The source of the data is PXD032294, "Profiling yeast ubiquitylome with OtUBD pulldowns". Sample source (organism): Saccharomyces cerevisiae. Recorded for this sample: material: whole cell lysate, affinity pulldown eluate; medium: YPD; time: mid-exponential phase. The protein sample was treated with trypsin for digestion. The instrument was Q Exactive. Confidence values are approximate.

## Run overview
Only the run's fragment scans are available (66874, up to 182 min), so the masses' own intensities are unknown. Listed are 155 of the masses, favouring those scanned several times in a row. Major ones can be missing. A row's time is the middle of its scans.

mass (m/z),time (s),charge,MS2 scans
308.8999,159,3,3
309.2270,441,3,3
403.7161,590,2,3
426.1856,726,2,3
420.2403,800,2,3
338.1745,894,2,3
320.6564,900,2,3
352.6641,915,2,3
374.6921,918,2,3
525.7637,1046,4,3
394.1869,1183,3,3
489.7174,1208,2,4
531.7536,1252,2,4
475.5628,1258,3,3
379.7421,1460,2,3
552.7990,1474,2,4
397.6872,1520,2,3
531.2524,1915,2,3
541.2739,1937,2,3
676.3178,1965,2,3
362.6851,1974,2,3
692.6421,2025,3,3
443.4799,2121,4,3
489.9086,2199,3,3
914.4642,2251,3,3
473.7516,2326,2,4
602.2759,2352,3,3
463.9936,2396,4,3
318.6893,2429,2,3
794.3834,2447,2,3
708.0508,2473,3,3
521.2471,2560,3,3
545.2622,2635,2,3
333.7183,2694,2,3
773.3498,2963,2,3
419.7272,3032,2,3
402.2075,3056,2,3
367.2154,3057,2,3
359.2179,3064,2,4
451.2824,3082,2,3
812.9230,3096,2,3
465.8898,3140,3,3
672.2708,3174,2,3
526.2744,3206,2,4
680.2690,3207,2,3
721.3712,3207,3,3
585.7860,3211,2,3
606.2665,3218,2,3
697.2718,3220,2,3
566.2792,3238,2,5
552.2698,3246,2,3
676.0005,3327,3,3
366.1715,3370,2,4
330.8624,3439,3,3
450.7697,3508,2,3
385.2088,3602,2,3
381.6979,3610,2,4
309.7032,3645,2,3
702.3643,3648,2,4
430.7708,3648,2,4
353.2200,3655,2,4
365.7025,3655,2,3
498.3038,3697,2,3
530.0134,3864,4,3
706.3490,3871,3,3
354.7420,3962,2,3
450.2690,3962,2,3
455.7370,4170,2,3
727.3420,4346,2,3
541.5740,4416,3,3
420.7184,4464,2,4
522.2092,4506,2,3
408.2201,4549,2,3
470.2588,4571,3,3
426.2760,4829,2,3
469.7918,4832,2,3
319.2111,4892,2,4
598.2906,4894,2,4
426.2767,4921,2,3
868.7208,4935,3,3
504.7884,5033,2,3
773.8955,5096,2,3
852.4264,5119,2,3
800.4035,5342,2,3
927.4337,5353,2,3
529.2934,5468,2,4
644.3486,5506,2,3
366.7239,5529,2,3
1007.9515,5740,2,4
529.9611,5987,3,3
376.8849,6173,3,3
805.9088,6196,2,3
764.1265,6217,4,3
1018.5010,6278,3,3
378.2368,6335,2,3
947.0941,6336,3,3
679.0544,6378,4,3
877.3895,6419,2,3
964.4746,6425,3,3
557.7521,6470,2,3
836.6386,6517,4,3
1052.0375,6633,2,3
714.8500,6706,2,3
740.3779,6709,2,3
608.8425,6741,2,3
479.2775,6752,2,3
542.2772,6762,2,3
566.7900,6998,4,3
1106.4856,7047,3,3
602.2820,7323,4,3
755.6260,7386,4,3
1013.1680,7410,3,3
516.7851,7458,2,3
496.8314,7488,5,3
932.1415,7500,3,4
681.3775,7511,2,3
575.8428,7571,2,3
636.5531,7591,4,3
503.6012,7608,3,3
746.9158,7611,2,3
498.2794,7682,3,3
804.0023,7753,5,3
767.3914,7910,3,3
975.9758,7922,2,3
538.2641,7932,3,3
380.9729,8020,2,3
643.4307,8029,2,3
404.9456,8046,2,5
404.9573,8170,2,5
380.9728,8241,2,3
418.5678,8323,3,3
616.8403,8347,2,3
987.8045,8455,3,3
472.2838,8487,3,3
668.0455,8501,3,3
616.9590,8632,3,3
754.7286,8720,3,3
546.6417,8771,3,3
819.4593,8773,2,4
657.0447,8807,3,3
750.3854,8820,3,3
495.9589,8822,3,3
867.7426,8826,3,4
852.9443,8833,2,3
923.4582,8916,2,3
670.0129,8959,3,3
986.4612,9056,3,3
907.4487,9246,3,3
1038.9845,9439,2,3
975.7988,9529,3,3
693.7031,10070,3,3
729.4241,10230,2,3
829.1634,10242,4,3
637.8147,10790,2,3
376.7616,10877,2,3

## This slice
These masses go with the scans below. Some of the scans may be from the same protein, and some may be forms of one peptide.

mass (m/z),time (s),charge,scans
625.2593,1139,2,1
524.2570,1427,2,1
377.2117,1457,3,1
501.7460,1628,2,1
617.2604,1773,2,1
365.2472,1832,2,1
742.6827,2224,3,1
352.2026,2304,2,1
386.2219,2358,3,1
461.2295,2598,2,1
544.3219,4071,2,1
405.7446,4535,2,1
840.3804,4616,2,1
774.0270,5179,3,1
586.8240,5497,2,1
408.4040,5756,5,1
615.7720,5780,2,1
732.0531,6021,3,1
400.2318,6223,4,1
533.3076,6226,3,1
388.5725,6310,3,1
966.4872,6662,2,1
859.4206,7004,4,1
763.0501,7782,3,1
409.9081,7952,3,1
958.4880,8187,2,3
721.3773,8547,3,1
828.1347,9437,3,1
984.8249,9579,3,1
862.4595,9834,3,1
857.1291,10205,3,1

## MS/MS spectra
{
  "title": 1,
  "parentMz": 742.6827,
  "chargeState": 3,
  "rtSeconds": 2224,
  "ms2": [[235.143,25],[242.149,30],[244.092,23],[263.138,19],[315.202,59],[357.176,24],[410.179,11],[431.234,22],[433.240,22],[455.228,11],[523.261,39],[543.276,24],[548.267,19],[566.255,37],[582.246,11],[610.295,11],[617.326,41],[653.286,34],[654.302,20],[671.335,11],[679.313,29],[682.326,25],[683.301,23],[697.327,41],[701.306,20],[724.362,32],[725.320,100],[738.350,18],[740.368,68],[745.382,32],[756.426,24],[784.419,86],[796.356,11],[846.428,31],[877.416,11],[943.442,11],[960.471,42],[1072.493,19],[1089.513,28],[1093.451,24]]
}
Best match: SNAHLSSPTNGAENTQSNTPAK (confidence 0.90)
Ion assignments: y3 315.202; y6 617.326; y7 745.382; y8 846.428; y9 960.471; y10 1089.513; b4 410.179; b5 523.261; b6 610.295; b7 697.327; y9-NH3 943.442; y10-NH3 1072.493; b7-H2O 679.313; b9-H2O 877.416; b16-H2O++ 796.356

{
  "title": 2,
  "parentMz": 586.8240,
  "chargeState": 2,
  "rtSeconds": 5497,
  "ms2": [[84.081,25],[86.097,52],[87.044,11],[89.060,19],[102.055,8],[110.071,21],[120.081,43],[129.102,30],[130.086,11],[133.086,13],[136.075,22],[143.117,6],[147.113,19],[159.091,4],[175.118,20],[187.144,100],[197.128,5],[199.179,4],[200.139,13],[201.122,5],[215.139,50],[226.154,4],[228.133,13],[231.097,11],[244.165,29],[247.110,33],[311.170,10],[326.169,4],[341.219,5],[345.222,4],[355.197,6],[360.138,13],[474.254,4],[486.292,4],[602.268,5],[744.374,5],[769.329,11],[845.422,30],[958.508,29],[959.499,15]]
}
Best match: TLLTEEIEPK (confidence 0.99)
Ion assignments: y1 147.113; y2 244.165; y4 486.292; y6 744.374; y7 845.422; y8 958.508; b2 215.139; y1-H2O 129.102; y1-NH3 130.086; y2-H2O 226.154; y3-H2O 355.197; b2-H2O 197.128; a2 187.144; int TE 231.097; int TEE 360.138; K-NH3 immonium 84.081; L/I immonium 86.097; E immonium 102.055

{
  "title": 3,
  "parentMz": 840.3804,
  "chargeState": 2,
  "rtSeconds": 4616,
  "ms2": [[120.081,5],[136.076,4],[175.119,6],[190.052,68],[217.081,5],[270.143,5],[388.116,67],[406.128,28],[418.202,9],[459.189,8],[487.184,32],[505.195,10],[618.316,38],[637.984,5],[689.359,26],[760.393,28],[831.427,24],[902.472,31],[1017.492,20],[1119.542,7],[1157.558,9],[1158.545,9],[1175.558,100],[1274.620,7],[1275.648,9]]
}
Best match: (+42.01)-M(+15.99)DTVGTDAAAASINER (confidence 0.99)
Ion assignments: y1 175.119; y3 418.202; y5 618.316; y6 689.359; y7 760.393; y8 831.427; y9 902.472; y10 1017.492; y12 1175.558; y13 1274.620; b1 190.052; b3 406.128; b4 505.195; y12-H2O 1157.558; y12-NH3 1158.545; b3-H2O 388.116; b4-H2O 487.184; int DT 217.081

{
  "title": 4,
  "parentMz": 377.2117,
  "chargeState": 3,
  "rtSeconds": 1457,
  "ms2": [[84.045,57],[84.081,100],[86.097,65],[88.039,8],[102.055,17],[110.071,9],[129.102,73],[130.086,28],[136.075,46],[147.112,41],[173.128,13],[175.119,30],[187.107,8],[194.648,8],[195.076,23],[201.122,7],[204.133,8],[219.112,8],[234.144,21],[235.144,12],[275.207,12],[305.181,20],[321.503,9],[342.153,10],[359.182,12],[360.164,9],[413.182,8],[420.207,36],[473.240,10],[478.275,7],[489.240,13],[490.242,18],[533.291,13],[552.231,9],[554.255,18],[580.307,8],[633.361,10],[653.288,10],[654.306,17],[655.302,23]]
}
Best match: KKPGDALDASK (confidence 0.99)
Ion assignments: y1 147.112; y2 234.144; y3 305.181; y4 420.207; y5 533.291; b2++ 129.102; y1-NH3 130.086; b6-NH3 580.307; K-NH3 immonium 84.081; L/I immonium 86.097; D immonium 88.039

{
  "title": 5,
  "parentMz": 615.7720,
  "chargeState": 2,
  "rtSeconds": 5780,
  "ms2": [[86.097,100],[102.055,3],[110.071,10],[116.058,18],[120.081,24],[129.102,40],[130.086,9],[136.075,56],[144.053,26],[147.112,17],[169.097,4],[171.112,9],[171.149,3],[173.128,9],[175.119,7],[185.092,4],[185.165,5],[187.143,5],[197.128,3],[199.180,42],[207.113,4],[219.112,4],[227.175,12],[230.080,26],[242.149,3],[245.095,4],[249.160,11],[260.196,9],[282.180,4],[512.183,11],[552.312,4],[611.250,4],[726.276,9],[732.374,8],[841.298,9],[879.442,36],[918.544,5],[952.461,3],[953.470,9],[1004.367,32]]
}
Best match: LLYDDVTC(+45.99)DK (confidence 0.99)
Ion assignments: y1 147.112; y4 512.183; y5 611.250; y6 726.276; y7 841.298; y8 1004.367; b2 227.175; y1-H2O 129.102; y1-NH3 130.086; a2 199.180; L/I immonium 86.097; Y immonium 136.075

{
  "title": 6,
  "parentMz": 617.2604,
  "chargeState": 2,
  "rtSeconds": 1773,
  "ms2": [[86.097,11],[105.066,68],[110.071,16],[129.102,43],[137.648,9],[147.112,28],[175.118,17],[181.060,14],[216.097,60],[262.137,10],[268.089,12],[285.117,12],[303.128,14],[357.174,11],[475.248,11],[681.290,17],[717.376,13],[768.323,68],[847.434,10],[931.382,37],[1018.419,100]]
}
Best match: SQSYSSSNMSR (confidence 0.99)
Ion assignments: y1 175.118; y6 681.290; y7 768.323; y8 931.382; y9 1018.419; b2 216.097; b3 303.128; b3-H2O 285.117

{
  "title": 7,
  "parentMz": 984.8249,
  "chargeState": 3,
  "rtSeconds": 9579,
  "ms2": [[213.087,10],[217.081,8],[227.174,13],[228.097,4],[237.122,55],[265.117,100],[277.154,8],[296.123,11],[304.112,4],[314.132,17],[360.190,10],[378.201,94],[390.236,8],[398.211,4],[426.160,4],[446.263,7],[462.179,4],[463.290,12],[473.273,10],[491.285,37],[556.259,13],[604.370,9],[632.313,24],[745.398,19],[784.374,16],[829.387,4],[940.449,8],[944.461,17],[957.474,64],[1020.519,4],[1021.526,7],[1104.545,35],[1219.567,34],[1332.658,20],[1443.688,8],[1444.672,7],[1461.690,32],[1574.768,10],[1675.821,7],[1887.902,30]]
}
Best match: TYLLISESSAPDTIELDFPDISFNHK (confidence 0.99)
Ion assignments: y3 398.211; y5 632.313; y6 745.398; y8 957.474; y9 1104.545; y10 1219.567; y11 1332.658; y12 1461.690; y13 1574.768; y14 1675.821; y16 1887.902; y16++ 944.461; b2 265.117; b3 378.201; b4 491.285; b5 604.370; y8-NH3 940.449; y12-H2O 1443.688; y12-NH3 1444.672; b3-H2O 360.190; b4-H2O 473.273; a2 237.122; a4 463.290; int PD 213.087; int SE 217.081; int LL 227.174; int YL 277.154; int PDT-H2O 296.123; int SES 304.112; int PDT 314.132; int YLL 390.236; int PDTIE 556.259

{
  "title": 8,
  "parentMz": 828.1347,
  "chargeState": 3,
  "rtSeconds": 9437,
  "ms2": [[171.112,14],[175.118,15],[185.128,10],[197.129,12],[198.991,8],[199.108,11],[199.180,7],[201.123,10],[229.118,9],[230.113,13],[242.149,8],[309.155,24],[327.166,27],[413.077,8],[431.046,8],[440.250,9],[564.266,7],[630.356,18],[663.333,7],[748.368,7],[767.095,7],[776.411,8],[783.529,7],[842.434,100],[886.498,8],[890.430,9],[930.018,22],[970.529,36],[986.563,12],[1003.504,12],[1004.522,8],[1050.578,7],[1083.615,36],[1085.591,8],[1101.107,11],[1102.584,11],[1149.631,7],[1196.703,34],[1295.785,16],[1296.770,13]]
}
Best match: LAPTQLSAEYLVILKPDLNIDR (confidence 0.99)
Ion assignments: y1 175.118; y5 630.356; y7 842.434; y8 970.529; y9 1083.615; y10 1196.703; y15++ 886.498; y16++ 930.018; y17++ 986.563; y18++ 1050.578; y19++ 1101.107; y20++ 1149.631; b2 185.128; int PT-CO 171.112; int PT 199.108; int LS 201.123; int DL 229.118; int TQ 230.113; int QL 242.149; int PTQ-H2O 309.155; int PTQ 327.166; int PTQL 440.250

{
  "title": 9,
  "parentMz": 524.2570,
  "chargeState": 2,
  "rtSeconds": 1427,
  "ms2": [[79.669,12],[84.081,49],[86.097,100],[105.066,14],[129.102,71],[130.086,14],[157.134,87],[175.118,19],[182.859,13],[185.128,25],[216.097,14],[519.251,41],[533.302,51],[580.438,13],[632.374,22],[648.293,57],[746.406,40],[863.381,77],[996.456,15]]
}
Best match: ALSQEEQSR (confidence 0.99)
Ion assignments: y1 175.118; y4 519.251; y5 648.293; y7 863.381; b2 185.128; a2 157.134; int SQ 216.097; L/I immonium 86.097

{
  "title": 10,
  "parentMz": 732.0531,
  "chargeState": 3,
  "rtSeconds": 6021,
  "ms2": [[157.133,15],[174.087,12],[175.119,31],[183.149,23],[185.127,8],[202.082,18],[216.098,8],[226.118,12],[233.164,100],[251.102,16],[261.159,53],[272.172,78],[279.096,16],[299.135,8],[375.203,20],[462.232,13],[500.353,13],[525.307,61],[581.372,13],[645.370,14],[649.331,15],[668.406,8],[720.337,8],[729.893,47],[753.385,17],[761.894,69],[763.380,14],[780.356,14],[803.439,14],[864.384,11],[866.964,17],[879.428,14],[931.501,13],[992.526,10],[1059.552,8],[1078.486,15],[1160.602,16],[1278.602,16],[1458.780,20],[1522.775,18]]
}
Best match: FLNSPIPQHTQQASPLLM(+15.99)R (confidence 0.99)
Ion assignments: y1 175.119; y5 645.370; y7 803.439; y8 931.501; y9 1059.552; y10 1160.602; y11++ 649.331; y13 1522.775; y13++ 761.894; y15++ 866.964; b2 261.159; b3 375.203; b4 462.232; y5-CH4SO 581.372; y6-CH4SO 668.406; y13-CH4SO 1458.780; y13-CH4SO++ 729.893; y13-NH3++ 753.385; a2 233.164; int NS-CO 174.087; int NS 202.082; int PQ 226.118; int NSP 299.135; int PQHTQQ 720.337

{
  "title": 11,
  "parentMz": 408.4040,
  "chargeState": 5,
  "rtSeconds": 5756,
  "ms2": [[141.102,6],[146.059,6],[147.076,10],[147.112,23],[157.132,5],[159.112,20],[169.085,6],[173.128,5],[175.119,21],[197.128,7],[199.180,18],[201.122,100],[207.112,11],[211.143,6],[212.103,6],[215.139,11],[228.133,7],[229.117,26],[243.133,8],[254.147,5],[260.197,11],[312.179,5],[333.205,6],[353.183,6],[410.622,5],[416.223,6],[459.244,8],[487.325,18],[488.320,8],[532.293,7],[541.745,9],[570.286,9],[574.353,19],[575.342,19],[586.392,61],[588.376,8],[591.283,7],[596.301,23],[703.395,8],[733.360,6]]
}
Best match: QQLEALSSVDFSHHFHR (confidence 0.99)
Ion assignments: y1 175.119; y2 312.179; y3 459.244; y4 596.301; y5 733.360; y8++ 541.745; y9++ 591.283; b5 570.286; b3-NH3 353.183

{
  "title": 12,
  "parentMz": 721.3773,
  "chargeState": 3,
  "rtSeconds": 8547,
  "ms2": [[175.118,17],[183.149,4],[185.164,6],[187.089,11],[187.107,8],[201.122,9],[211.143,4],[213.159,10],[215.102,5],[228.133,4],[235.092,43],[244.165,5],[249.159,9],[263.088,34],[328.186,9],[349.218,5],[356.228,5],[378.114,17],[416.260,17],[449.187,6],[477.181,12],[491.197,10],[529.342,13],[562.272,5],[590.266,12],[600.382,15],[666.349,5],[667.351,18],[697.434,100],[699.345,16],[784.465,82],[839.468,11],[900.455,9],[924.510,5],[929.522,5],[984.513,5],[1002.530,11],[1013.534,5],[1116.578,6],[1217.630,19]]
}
Best match: no reliable match

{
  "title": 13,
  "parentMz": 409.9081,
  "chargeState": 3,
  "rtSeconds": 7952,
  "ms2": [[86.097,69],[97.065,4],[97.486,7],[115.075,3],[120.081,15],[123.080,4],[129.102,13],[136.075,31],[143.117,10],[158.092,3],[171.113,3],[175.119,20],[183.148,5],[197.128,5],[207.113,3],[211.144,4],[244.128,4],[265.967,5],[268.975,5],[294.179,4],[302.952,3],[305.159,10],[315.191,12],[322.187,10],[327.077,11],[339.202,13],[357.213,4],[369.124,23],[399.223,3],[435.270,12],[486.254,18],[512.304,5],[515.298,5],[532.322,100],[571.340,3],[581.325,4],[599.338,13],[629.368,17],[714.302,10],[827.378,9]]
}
Best match: DKLELPPIFR (confidence 0.99)
Ion assignments: y1 175.119; y2 322.187; y3 435.270; y4 532.322; y5++ 315.191; b2 244.128; b3 357.213; b4 486.254; b5 599.338; y1-NH3 158.092; y2-NH3 305.159; y4-NH3 515.298; b3-H2O 339.202; b5-H2O 581.325; a5 571.340; int LP-CO 183.148; int LP 211.144; L/I immonium 86.097; F immonium 120.081

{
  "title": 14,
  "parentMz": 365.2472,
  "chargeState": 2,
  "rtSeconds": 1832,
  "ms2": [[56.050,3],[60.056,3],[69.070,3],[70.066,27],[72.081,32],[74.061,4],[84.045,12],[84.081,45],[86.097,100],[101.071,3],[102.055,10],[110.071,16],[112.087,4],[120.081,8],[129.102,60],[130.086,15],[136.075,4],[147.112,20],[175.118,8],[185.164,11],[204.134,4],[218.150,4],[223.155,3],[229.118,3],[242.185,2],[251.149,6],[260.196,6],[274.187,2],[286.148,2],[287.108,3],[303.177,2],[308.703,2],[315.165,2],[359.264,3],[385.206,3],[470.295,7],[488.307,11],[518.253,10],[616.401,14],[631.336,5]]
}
Best match: VSLAVLK (confidence 0.75)
Ion assignments: y1 147.112; y2 260.196; y3 359.264; b5 470.295; y1-H2O 129.102; y1-NH3 130.086; y2-H2O 242.185; V immonium 72.081; K-NH3 immonium 84.081; L/I immonium 86.097

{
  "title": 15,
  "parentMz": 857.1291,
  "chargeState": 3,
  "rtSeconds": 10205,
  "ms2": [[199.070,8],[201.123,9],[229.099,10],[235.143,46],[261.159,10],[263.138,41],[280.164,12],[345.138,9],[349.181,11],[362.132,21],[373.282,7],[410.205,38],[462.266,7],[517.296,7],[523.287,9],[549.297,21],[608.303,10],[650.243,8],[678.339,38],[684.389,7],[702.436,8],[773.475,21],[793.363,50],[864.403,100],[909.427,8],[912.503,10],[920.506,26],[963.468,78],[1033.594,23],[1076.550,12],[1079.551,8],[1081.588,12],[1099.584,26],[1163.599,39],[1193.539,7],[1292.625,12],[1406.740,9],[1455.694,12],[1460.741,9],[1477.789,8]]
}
Best match: YVFLLDPMLATGGSAIM(+15.99)ATEVLIK (confidence 0.90)
Ion assignments: y3 373.282; y6 702.436; y7 773.475; y8 920.506; y9 1033.594; y9++ 517.296; y14 1406.740; y15 1477.789; b2 263.138; b3 410.205; b4 523.287; b10 1163.599; y15-NH3 1460.741; a2 235.143

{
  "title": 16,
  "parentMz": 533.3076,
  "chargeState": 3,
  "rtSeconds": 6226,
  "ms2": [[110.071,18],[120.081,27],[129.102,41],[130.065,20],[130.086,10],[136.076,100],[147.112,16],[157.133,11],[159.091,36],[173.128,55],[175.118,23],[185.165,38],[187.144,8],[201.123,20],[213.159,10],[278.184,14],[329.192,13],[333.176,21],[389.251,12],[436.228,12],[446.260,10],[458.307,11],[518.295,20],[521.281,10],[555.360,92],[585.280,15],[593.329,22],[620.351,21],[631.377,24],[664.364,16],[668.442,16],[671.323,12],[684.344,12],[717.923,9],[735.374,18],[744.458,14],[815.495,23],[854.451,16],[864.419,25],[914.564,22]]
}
Best match: YGLNHVVALIENKK (confidence 0.99)
Ion assignments: y1 147.112; y3 389.251; y4 518.295; y5 631.377; y6 744.458; y7 815.495; y8 914.564; y13++ 717.923; b5 585.280; b6 684.344; b8 854.451; y1-H2O 129.102; y1-NH3 130.086; H immonium 110.071; Y immonium 136.076

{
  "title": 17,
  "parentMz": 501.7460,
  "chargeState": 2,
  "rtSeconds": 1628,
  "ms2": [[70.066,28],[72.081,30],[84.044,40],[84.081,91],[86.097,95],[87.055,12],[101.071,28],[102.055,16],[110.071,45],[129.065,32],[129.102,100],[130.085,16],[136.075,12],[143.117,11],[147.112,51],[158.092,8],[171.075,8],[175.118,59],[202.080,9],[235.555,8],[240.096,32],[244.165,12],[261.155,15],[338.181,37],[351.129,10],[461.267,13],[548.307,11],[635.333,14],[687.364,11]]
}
Best match: (-17.03)-QQQSSSLNK (confidence 0.99)
Ion assignments: y1 147.112; y2 261.155; y4 461.267; y6 635.333; b2 240.096; y1-H2O 129.102; y1-NH3 130.085; b3-NH3 351.129; a1 84.044; K-NH3 immonium 84.081; L/I immonium 86.097; N immonium 87.055; Q immonium 101.071

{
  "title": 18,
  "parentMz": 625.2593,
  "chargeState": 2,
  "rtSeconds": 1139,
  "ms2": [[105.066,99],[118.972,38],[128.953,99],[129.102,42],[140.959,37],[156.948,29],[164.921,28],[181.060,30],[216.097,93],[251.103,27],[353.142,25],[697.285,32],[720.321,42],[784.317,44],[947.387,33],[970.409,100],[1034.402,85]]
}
Relative to scan 6, this peptide measures about 16.00 Da heavier. The peaks in common include scan 6's b2. Moved by the same mass: scan 6's y6 to 697.285, y7 to 784.317, y8 to 947.387, y9 to 1034.402.
Best match: SQSYSSSNM(+15.99)SR (confidence 0.90)
Ion assignments: y6 697.285; y7 784.317; y8 947.387; y9 1034.402; b2 216.097; y7-CH4SO 720.321; y9-CH4SO 970.409

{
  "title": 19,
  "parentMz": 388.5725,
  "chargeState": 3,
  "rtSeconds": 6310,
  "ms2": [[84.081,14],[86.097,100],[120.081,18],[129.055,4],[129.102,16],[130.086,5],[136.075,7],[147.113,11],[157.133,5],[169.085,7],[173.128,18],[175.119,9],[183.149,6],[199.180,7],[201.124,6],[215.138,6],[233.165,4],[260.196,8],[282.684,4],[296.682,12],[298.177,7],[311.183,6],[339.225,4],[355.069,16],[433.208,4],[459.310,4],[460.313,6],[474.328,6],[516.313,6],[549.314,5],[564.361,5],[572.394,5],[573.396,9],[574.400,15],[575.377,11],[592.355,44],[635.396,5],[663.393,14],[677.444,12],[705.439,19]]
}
Best match: AKEFITTLLK (confidence 0.90)
Ion assignments: y1 147.113; y2 260.196; y4 474.328; y5 575.377; y1-H2O 129.102; y1-NH3 130.086; K-NH3 immonium 84.081; L/I immonium 86.097; F immonium 120.081

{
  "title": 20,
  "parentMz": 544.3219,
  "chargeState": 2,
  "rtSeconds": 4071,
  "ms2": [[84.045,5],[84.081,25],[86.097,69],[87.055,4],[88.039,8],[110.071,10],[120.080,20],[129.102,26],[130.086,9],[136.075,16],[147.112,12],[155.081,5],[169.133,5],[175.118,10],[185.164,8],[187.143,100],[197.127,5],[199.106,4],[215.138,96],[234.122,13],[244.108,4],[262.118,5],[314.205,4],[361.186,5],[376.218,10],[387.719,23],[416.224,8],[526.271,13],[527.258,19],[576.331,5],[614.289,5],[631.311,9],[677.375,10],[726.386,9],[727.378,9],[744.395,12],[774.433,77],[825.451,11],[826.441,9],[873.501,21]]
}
Best match: TIVPTSIQTK (confidence 0.99)
Ion assignments: y1 147.112; y3 376.218; y5 576.331; y6 677.375; y7 774.433; y7++ 387.719; y8 873.501; b2 215.138; b3 314.205; y1-H2O 129.102; y1-NH3 130.086; b2-H2O 197.127; a2 187.143; int PT 199.106; Q-NH3 immonium 84.045; K-NH3 immonium 84.081; L/I immonium 86.097

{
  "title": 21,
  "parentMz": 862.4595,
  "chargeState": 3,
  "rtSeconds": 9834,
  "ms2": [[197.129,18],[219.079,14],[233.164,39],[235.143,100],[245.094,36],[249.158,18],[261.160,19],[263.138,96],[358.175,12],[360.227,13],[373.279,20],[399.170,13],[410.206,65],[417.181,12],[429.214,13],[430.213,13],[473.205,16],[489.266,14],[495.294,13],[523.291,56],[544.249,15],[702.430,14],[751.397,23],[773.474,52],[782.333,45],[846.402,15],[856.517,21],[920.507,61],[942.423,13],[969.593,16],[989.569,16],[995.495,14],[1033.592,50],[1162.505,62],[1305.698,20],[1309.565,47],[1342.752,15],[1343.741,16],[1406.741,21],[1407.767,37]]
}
Against scan 15, this peptide measures about 15.99 Da heavier. Shared peaks include that scan's b3, b4, y3, y6, y7, y8, y9 and y14.
Best match: YVFLLDPM(+15.99)LATGGSAIM(+15.99)ATEVLIK (confidence 0.99)
Ion assignments: y3 373.279; y6 702.430; y7 773.474; y8 920.507; y9 1033.592; y13 1305.698; y14 1406.741; b2 263.138; b3 410.206; b4 523.291; b6 751.397; b8 995.495; y9-CH4SO 969.593; y14-CH4SO 1342.752; a2 235.143; a4 495.294; int M(+15.99)A 219.079; int FL-CO 233.164; int PM(+15.99) 245.094; int FL 261.160; int PM(+15.99)L 358.175; int VFL 360.227; int PM(+15.99)LA 429.214; int LDPM(+15.99) 473.205; int FLLD 489.266

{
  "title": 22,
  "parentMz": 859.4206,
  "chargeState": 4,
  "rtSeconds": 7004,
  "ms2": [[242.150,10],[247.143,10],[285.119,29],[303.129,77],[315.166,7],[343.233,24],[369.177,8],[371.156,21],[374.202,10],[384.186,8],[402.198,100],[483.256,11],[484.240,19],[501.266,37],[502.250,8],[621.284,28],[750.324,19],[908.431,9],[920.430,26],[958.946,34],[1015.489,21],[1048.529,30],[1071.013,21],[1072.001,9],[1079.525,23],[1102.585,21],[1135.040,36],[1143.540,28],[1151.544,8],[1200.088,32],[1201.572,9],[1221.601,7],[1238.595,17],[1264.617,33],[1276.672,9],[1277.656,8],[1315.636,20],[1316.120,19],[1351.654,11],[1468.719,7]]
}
Best match: SSQVVFSATELQQLTQQSHATDKGIEGSENSK (confidence 0.90)
Ion assignments: y6 621.284; y7 750.324; y9 920.430; y10 1048.529; y12 1264.617; y17++ 908.431; y18++ 958.946; y19++ 1015.489; y20++ 1079.525; y21++ 1143.540; y22++ 1200.088; b3 303.129; b4 402.198; b5 501.266; b12 1277.656; y20-NH3++ 1071.013; y21-NH3++ 1135.040; b3-H2O 285.119; b4-H2O 384.186; b5-H2O 483.256; b5-NH3 484.240; a4 374.202; int LQ 242.150; int VF 247.143; int SQV 315.166

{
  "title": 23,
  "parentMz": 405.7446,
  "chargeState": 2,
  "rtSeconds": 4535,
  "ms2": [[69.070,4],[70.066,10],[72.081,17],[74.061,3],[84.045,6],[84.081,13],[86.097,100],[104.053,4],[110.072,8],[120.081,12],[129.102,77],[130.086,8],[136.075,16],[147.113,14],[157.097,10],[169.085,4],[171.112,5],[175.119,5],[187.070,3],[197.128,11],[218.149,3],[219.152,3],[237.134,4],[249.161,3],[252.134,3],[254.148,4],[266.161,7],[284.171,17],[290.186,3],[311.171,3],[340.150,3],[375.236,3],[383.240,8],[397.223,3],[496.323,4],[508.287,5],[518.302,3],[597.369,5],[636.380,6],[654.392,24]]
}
Best match: (+43.01)-IGTIVHK (confidence 0.90)
Ion assignments: y1 147.113; y2 284.171; y3 383.240; y4 496.323; y5 597.369; y6 654.392; b1 157.097; y1-NH3 130.086; y2-H2O 266.161; y5-H2O++ 290.186; y6-H2O 636.380; a1 129.102; int VH 237.134; V immonium 72.081; T immonium 74.061; K-NH3 immonium 84.081; L/I immonium 86.097; H immonium 110.072

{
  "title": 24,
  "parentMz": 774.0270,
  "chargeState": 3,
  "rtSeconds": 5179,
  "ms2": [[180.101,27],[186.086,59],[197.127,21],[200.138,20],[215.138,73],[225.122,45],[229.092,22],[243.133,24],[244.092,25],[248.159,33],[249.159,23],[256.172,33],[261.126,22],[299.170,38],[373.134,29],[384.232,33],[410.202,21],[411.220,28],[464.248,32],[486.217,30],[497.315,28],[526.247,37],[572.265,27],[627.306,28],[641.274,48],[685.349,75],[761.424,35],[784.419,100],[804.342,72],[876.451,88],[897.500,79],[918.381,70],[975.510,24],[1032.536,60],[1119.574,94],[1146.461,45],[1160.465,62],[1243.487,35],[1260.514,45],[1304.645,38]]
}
Best match: AKNEEIVLYNNNNYDDYTK (confidence 0.99)
Ion assignments: y2 248.159; y3 411.220; y4 526.247; y5 641.274; y6 804.342; y7 918.381; y9 1146.461; y10 1260.514; b2 200.138; b5 572.265; b6 685.349; b7 784.419; b8 897.500; y10-NH3 1243.487; int EI-CO 215.138; int EI-H2O 225.122; int NN 229.092; int EI 243.133; int NE 244.092; int NEE 373.134; int NEEI 486.217

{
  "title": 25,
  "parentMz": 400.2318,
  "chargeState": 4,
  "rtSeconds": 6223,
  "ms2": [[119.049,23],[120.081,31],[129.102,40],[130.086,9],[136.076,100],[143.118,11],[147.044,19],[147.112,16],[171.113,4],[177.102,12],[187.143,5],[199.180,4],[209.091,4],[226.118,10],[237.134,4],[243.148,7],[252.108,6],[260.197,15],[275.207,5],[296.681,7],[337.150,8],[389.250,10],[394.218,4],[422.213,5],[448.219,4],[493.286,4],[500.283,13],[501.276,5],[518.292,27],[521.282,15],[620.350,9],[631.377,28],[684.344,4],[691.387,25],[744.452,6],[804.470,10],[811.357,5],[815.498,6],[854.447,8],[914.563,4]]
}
The same neutral mass as scan 16, at another charge and at about the same time. Shared peaks include that scan's b8, y1, y3, y4, y5, y6, y7 and y8.
Best match: YGLNHVVALIENKK (confidence 0.99)
Ion assignments: y1 147.112; y2 275.207; y3 389.250; y4 518.292; y5 631.377; y6 744.452; y7 815.498; y8 914.563; b4 448.219; b6 684.344; b8 854.447; y1-H2O 129.102; y1-NH3 130.086; y4-H2O 500.283; int GL-CO 143.118; int GL 171.113; int HV 237.134; int NH 252.108; int GLNH 422.213; Y immonium 136.076

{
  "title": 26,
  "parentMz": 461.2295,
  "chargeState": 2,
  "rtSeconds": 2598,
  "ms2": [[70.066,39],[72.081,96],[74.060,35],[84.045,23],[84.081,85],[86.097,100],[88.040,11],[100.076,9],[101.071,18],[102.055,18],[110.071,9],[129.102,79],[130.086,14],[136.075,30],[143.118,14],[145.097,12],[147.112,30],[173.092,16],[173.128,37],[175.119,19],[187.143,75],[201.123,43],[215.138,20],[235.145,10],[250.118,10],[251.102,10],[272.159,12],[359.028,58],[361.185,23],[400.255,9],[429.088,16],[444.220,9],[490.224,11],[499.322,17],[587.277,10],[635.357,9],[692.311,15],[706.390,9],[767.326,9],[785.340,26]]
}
Best match: unknown

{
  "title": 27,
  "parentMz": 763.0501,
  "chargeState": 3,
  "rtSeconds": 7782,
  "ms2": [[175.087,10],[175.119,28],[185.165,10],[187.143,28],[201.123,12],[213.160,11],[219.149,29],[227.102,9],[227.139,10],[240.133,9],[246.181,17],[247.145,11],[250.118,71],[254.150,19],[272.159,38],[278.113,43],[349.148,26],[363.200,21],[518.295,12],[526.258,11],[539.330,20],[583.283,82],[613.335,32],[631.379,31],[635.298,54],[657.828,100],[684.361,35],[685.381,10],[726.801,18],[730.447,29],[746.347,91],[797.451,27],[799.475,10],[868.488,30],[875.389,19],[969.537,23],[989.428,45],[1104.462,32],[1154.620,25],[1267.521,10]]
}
Best match: NYADPEKDSINATALAFGYVK (confidence 0.90)
Ion assignments: y2 246.181; y5 613.335; y6 684.361; y7 797.451; y8 868.488; y9 969.537; y11 1154.620; b2 278.113; b3 349.148; a2 250.118

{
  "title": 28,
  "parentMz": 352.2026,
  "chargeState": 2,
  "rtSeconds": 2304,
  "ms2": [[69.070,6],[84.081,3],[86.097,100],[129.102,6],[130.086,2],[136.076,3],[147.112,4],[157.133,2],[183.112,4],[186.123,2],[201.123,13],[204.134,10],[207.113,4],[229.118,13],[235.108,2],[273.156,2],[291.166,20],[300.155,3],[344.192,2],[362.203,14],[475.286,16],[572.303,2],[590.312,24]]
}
Best match: IDLASGK (confidence 0.99)
Ion assignments: y1 147.112; y2 204.134; y3 291.166; y4 362.203; y5 475.286; y6 590.312; b2 229.118; y1-H2O 129.102; y1-NH3 130.086; y2-H2O 186.123; y3-H2O 273.156; y4-H2O 344.192; y6-H2O 572.303; a2 201.123; int DLA 300.155; K-NH3 immonium 84.081; L/I immonium 86.097

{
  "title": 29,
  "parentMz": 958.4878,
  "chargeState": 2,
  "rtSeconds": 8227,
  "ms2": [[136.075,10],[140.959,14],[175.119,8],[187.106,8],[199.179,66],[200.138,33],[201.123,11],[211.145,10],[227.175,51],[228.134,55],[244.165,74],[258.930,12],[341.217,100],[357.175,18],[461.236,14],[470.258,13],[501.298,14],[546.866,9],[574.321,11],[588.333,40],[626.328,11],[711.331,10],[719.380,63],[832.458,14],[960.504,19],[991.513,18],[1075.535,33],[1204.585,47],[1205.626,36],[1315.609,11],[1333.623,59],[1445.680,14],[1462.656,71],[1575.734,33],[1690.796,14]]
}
Best match: LLNLEEEDQIMSGSLPK (confidence 0.50); else LLNLEEEDQIMSGSIPK (confidence 0.50)
Leucine and isoleucine cannot be told apart here.
Ion assignments, assuming the first: y2 244.165; y5 501.298; y6 588.333; y7 719.380; y8 832.458; y9 960.504; y10 1075.535; y11 1204.585; y12 1333.623; y13 1462.656; y14 1575.734; b2 227.175; b3 341.217; y12-H2O 1315.609; a2 199.179; int LN-CO 200.138; int SL 201.123; int LP 211.145; int LN 228.134; int NLE 357.175; int LNLE 470.258

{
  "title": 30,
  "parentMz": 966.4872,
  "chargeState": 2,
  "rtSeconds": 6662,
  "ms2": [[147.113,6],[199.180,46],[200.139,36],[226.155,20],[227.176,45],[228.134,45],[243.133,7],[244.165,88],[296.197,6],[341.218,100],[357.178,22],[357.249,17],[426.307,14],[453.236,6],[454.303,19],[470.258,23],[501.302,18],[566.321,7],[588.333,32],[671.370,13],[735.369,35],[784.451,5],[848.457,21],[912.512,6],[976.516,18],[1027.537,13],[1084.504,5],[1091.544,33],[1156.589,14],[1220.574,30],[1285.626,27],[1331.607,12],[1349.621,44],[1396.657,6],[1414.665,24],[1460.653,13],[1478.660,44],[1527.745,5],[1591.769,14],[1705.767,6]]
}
Best match: LLNLEEEDQIM(+15.99)SGSLPK (confidence 0.50); else LLNLEEEDQIM(+15.99)SGSIPK (confidence 0.50)
Leucine and isoleucine cannot be told apart here.
Ion assignments, assuming the first: y1 147.113; y2 244.165; y3 357.249; y5 501.302; y6 588.333; y7 735.369; y8 848.457; y9 976.516; y10 1091.544; y11 1220.574; y12 1349.621; y13 1478.660; y14 1591.769; b2 227.176; b3 341.218; b4 454.303; b9 1084.504; y2-H2O 226.155; y7-CH4SO 671.370; y8-CH4SO 784.451; y9-CH4SO 912.512; y10-CH4SO 1027.537; y11-CH4SO 1156.589; y12-CH4SO 1285.626; y12-H2O 1331.607; y13-CH4SO 1414.665; y13-H2O 1460.653; y14-CH4SO 1527.745; b5-NH3 566.321; a2 199.180; a4 426.307; int LN-CO 200.139; int LN 228.134; int LE 243.133; int NLE 357.178; int LNLE 470.258

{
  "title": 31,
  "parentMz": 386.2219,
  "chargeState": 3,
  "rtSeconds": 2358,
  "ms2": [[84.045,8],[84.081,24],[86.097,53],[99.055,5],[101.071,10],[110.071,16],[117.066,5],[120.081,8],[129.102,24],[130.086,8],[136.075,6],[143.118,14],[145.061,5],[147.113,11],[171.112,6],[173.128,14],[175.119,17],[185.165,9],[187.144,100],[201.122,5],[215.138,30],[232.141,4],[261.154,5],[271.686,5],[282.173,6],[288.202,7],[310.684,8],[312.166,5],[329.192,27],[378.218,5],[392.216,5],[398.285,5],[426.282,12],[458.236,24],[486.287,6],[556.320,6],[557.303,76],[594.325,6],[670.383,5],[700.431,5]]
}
Best match: RVAVHGYLGGK (confidence 0.90)
Ion assignments: y1 147.113; y3 261.154; y6 594.325; b4 426.282; b5++ 282.173; b6++ 310.684; b7++ 392.216; y1-H2O 129.102; y1-NH3 130.086; b2-NH3++ 120.081; a4 398.285; K-NH3 immonium 84.081; L/I immonium 86.097; H immonium 110.071; Y immonium 136.075

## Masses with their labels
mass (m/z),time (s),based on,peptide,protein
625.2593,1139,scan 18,SQSYSSSNM(+15.99)SR,SND1
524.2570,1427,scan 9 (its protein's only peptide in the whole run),ALSQEEQSR,BDF1 (rests on one peptide)
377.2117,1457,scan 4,KKPGDALDASK,NOB1
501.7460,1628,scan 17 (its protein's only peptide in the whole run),(-17.03)-QQQSSSLNK,PSR1 (rests on one peptide)
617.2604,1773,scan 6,SQSYSSSNMSR,SND1
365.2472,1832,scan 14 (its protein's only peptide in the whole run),VSLAVLK (uncertain),"MSB3, if the peptide is right (rests on one peptide)"
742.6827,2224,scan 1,SNAHLSSPTNGAENTQSNTPAK,UIP3
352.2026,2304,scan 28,IDLASGK,RPS4B
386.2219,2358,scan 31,RVAVHGYLGGK,LDB7
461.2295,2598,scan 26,no label,-
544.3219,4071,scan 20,TIVPTSIQTK,SIN4
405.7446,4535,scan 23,(+43.01)-IGTIVHK,RPS4B
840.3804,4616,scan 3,(+42.01)-M(+15.99)DTVGTDAAAASINER,SND1
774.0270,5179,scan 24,AKNEEIVLYNNNNYDDYTK,SND1
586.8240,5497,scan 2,TLLTEEIEPK,SMC2
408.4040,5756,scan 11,QQLEALSSVDFSHHFHR,LDB7
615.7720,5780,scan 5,LLYDDVTC(+45.99)DK,SIN4
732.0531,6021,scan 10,FLNSPIPQHTQQASPLLM(+15.99)R,SND1
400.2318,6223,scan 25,YGLNHVVALIENKK,RPL8A
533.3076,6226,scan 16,YGLNHVVALIENKK,RPL8A
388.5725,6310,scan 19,AKEFITTLLK,SIN4
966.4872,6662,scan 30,LLNLEEEDQIM(+15.99)SGSLPK (I or L uncertain),SND1
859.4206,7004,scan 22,SSQVVFSATELQQLTQQSHATDKGIEGSENSK,LDB7
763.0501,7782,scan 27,NYADPEKDSINATALAFGYVK,SIN4
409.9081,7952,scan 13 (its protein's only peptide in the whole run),DKLELPPIFR,YAT1 (rests on one peptide)
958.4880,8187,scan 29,LLNLEEEDQIMSGSLPK (I or L uncertain),SND1
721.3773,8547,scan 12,no label,-
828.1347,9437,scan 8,LAPTQLSAEYLVILKPDLNIDR,SIN4
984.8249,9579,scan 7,TYLLISESSAPDTIELDFPDISFNHK,ERG12
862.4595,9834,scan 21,YVFLLDPM(+15.99)LATGGSAIM(+15.99)ATEVLIK,FUR1
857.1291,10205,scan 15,YVFLLDPMLATGGSAIM(+15.99)ATEVLIK,FUR1

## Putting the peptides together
- Scans 3, 6, 10, 18, 24, 29 and 30: 5 peptides of SRP-independent targeting protein 1 (SND1, Q04007). These scans cover residues 1-16, 390-400, 432-450, 671-689 and 760-776 of its 877 residues.
- Scans 5, 8, 19, 20 and 27: 5 peptides of Mediator of RNA polymerase II transcription subunit 16 (SIN4, P32259). These scans cover residues 391-412, 538-558, 588-597, 903-912 and 944-953 of its 974 residues.
- Scans 11, 22 and 31: 3 peptides of Chromatin structure-remodeling complex protein RSC14 (LDB7, P38210). These scans cover residues 21-52, 60-70 and 95-111 of its 180 residues.
- Scans 23 and 28: 2 peptides of Small ribosomal subunit protein eS4B (RPS4B, P0CX36). These scans cover residues 162-168 and 192-198 of its 261 residues.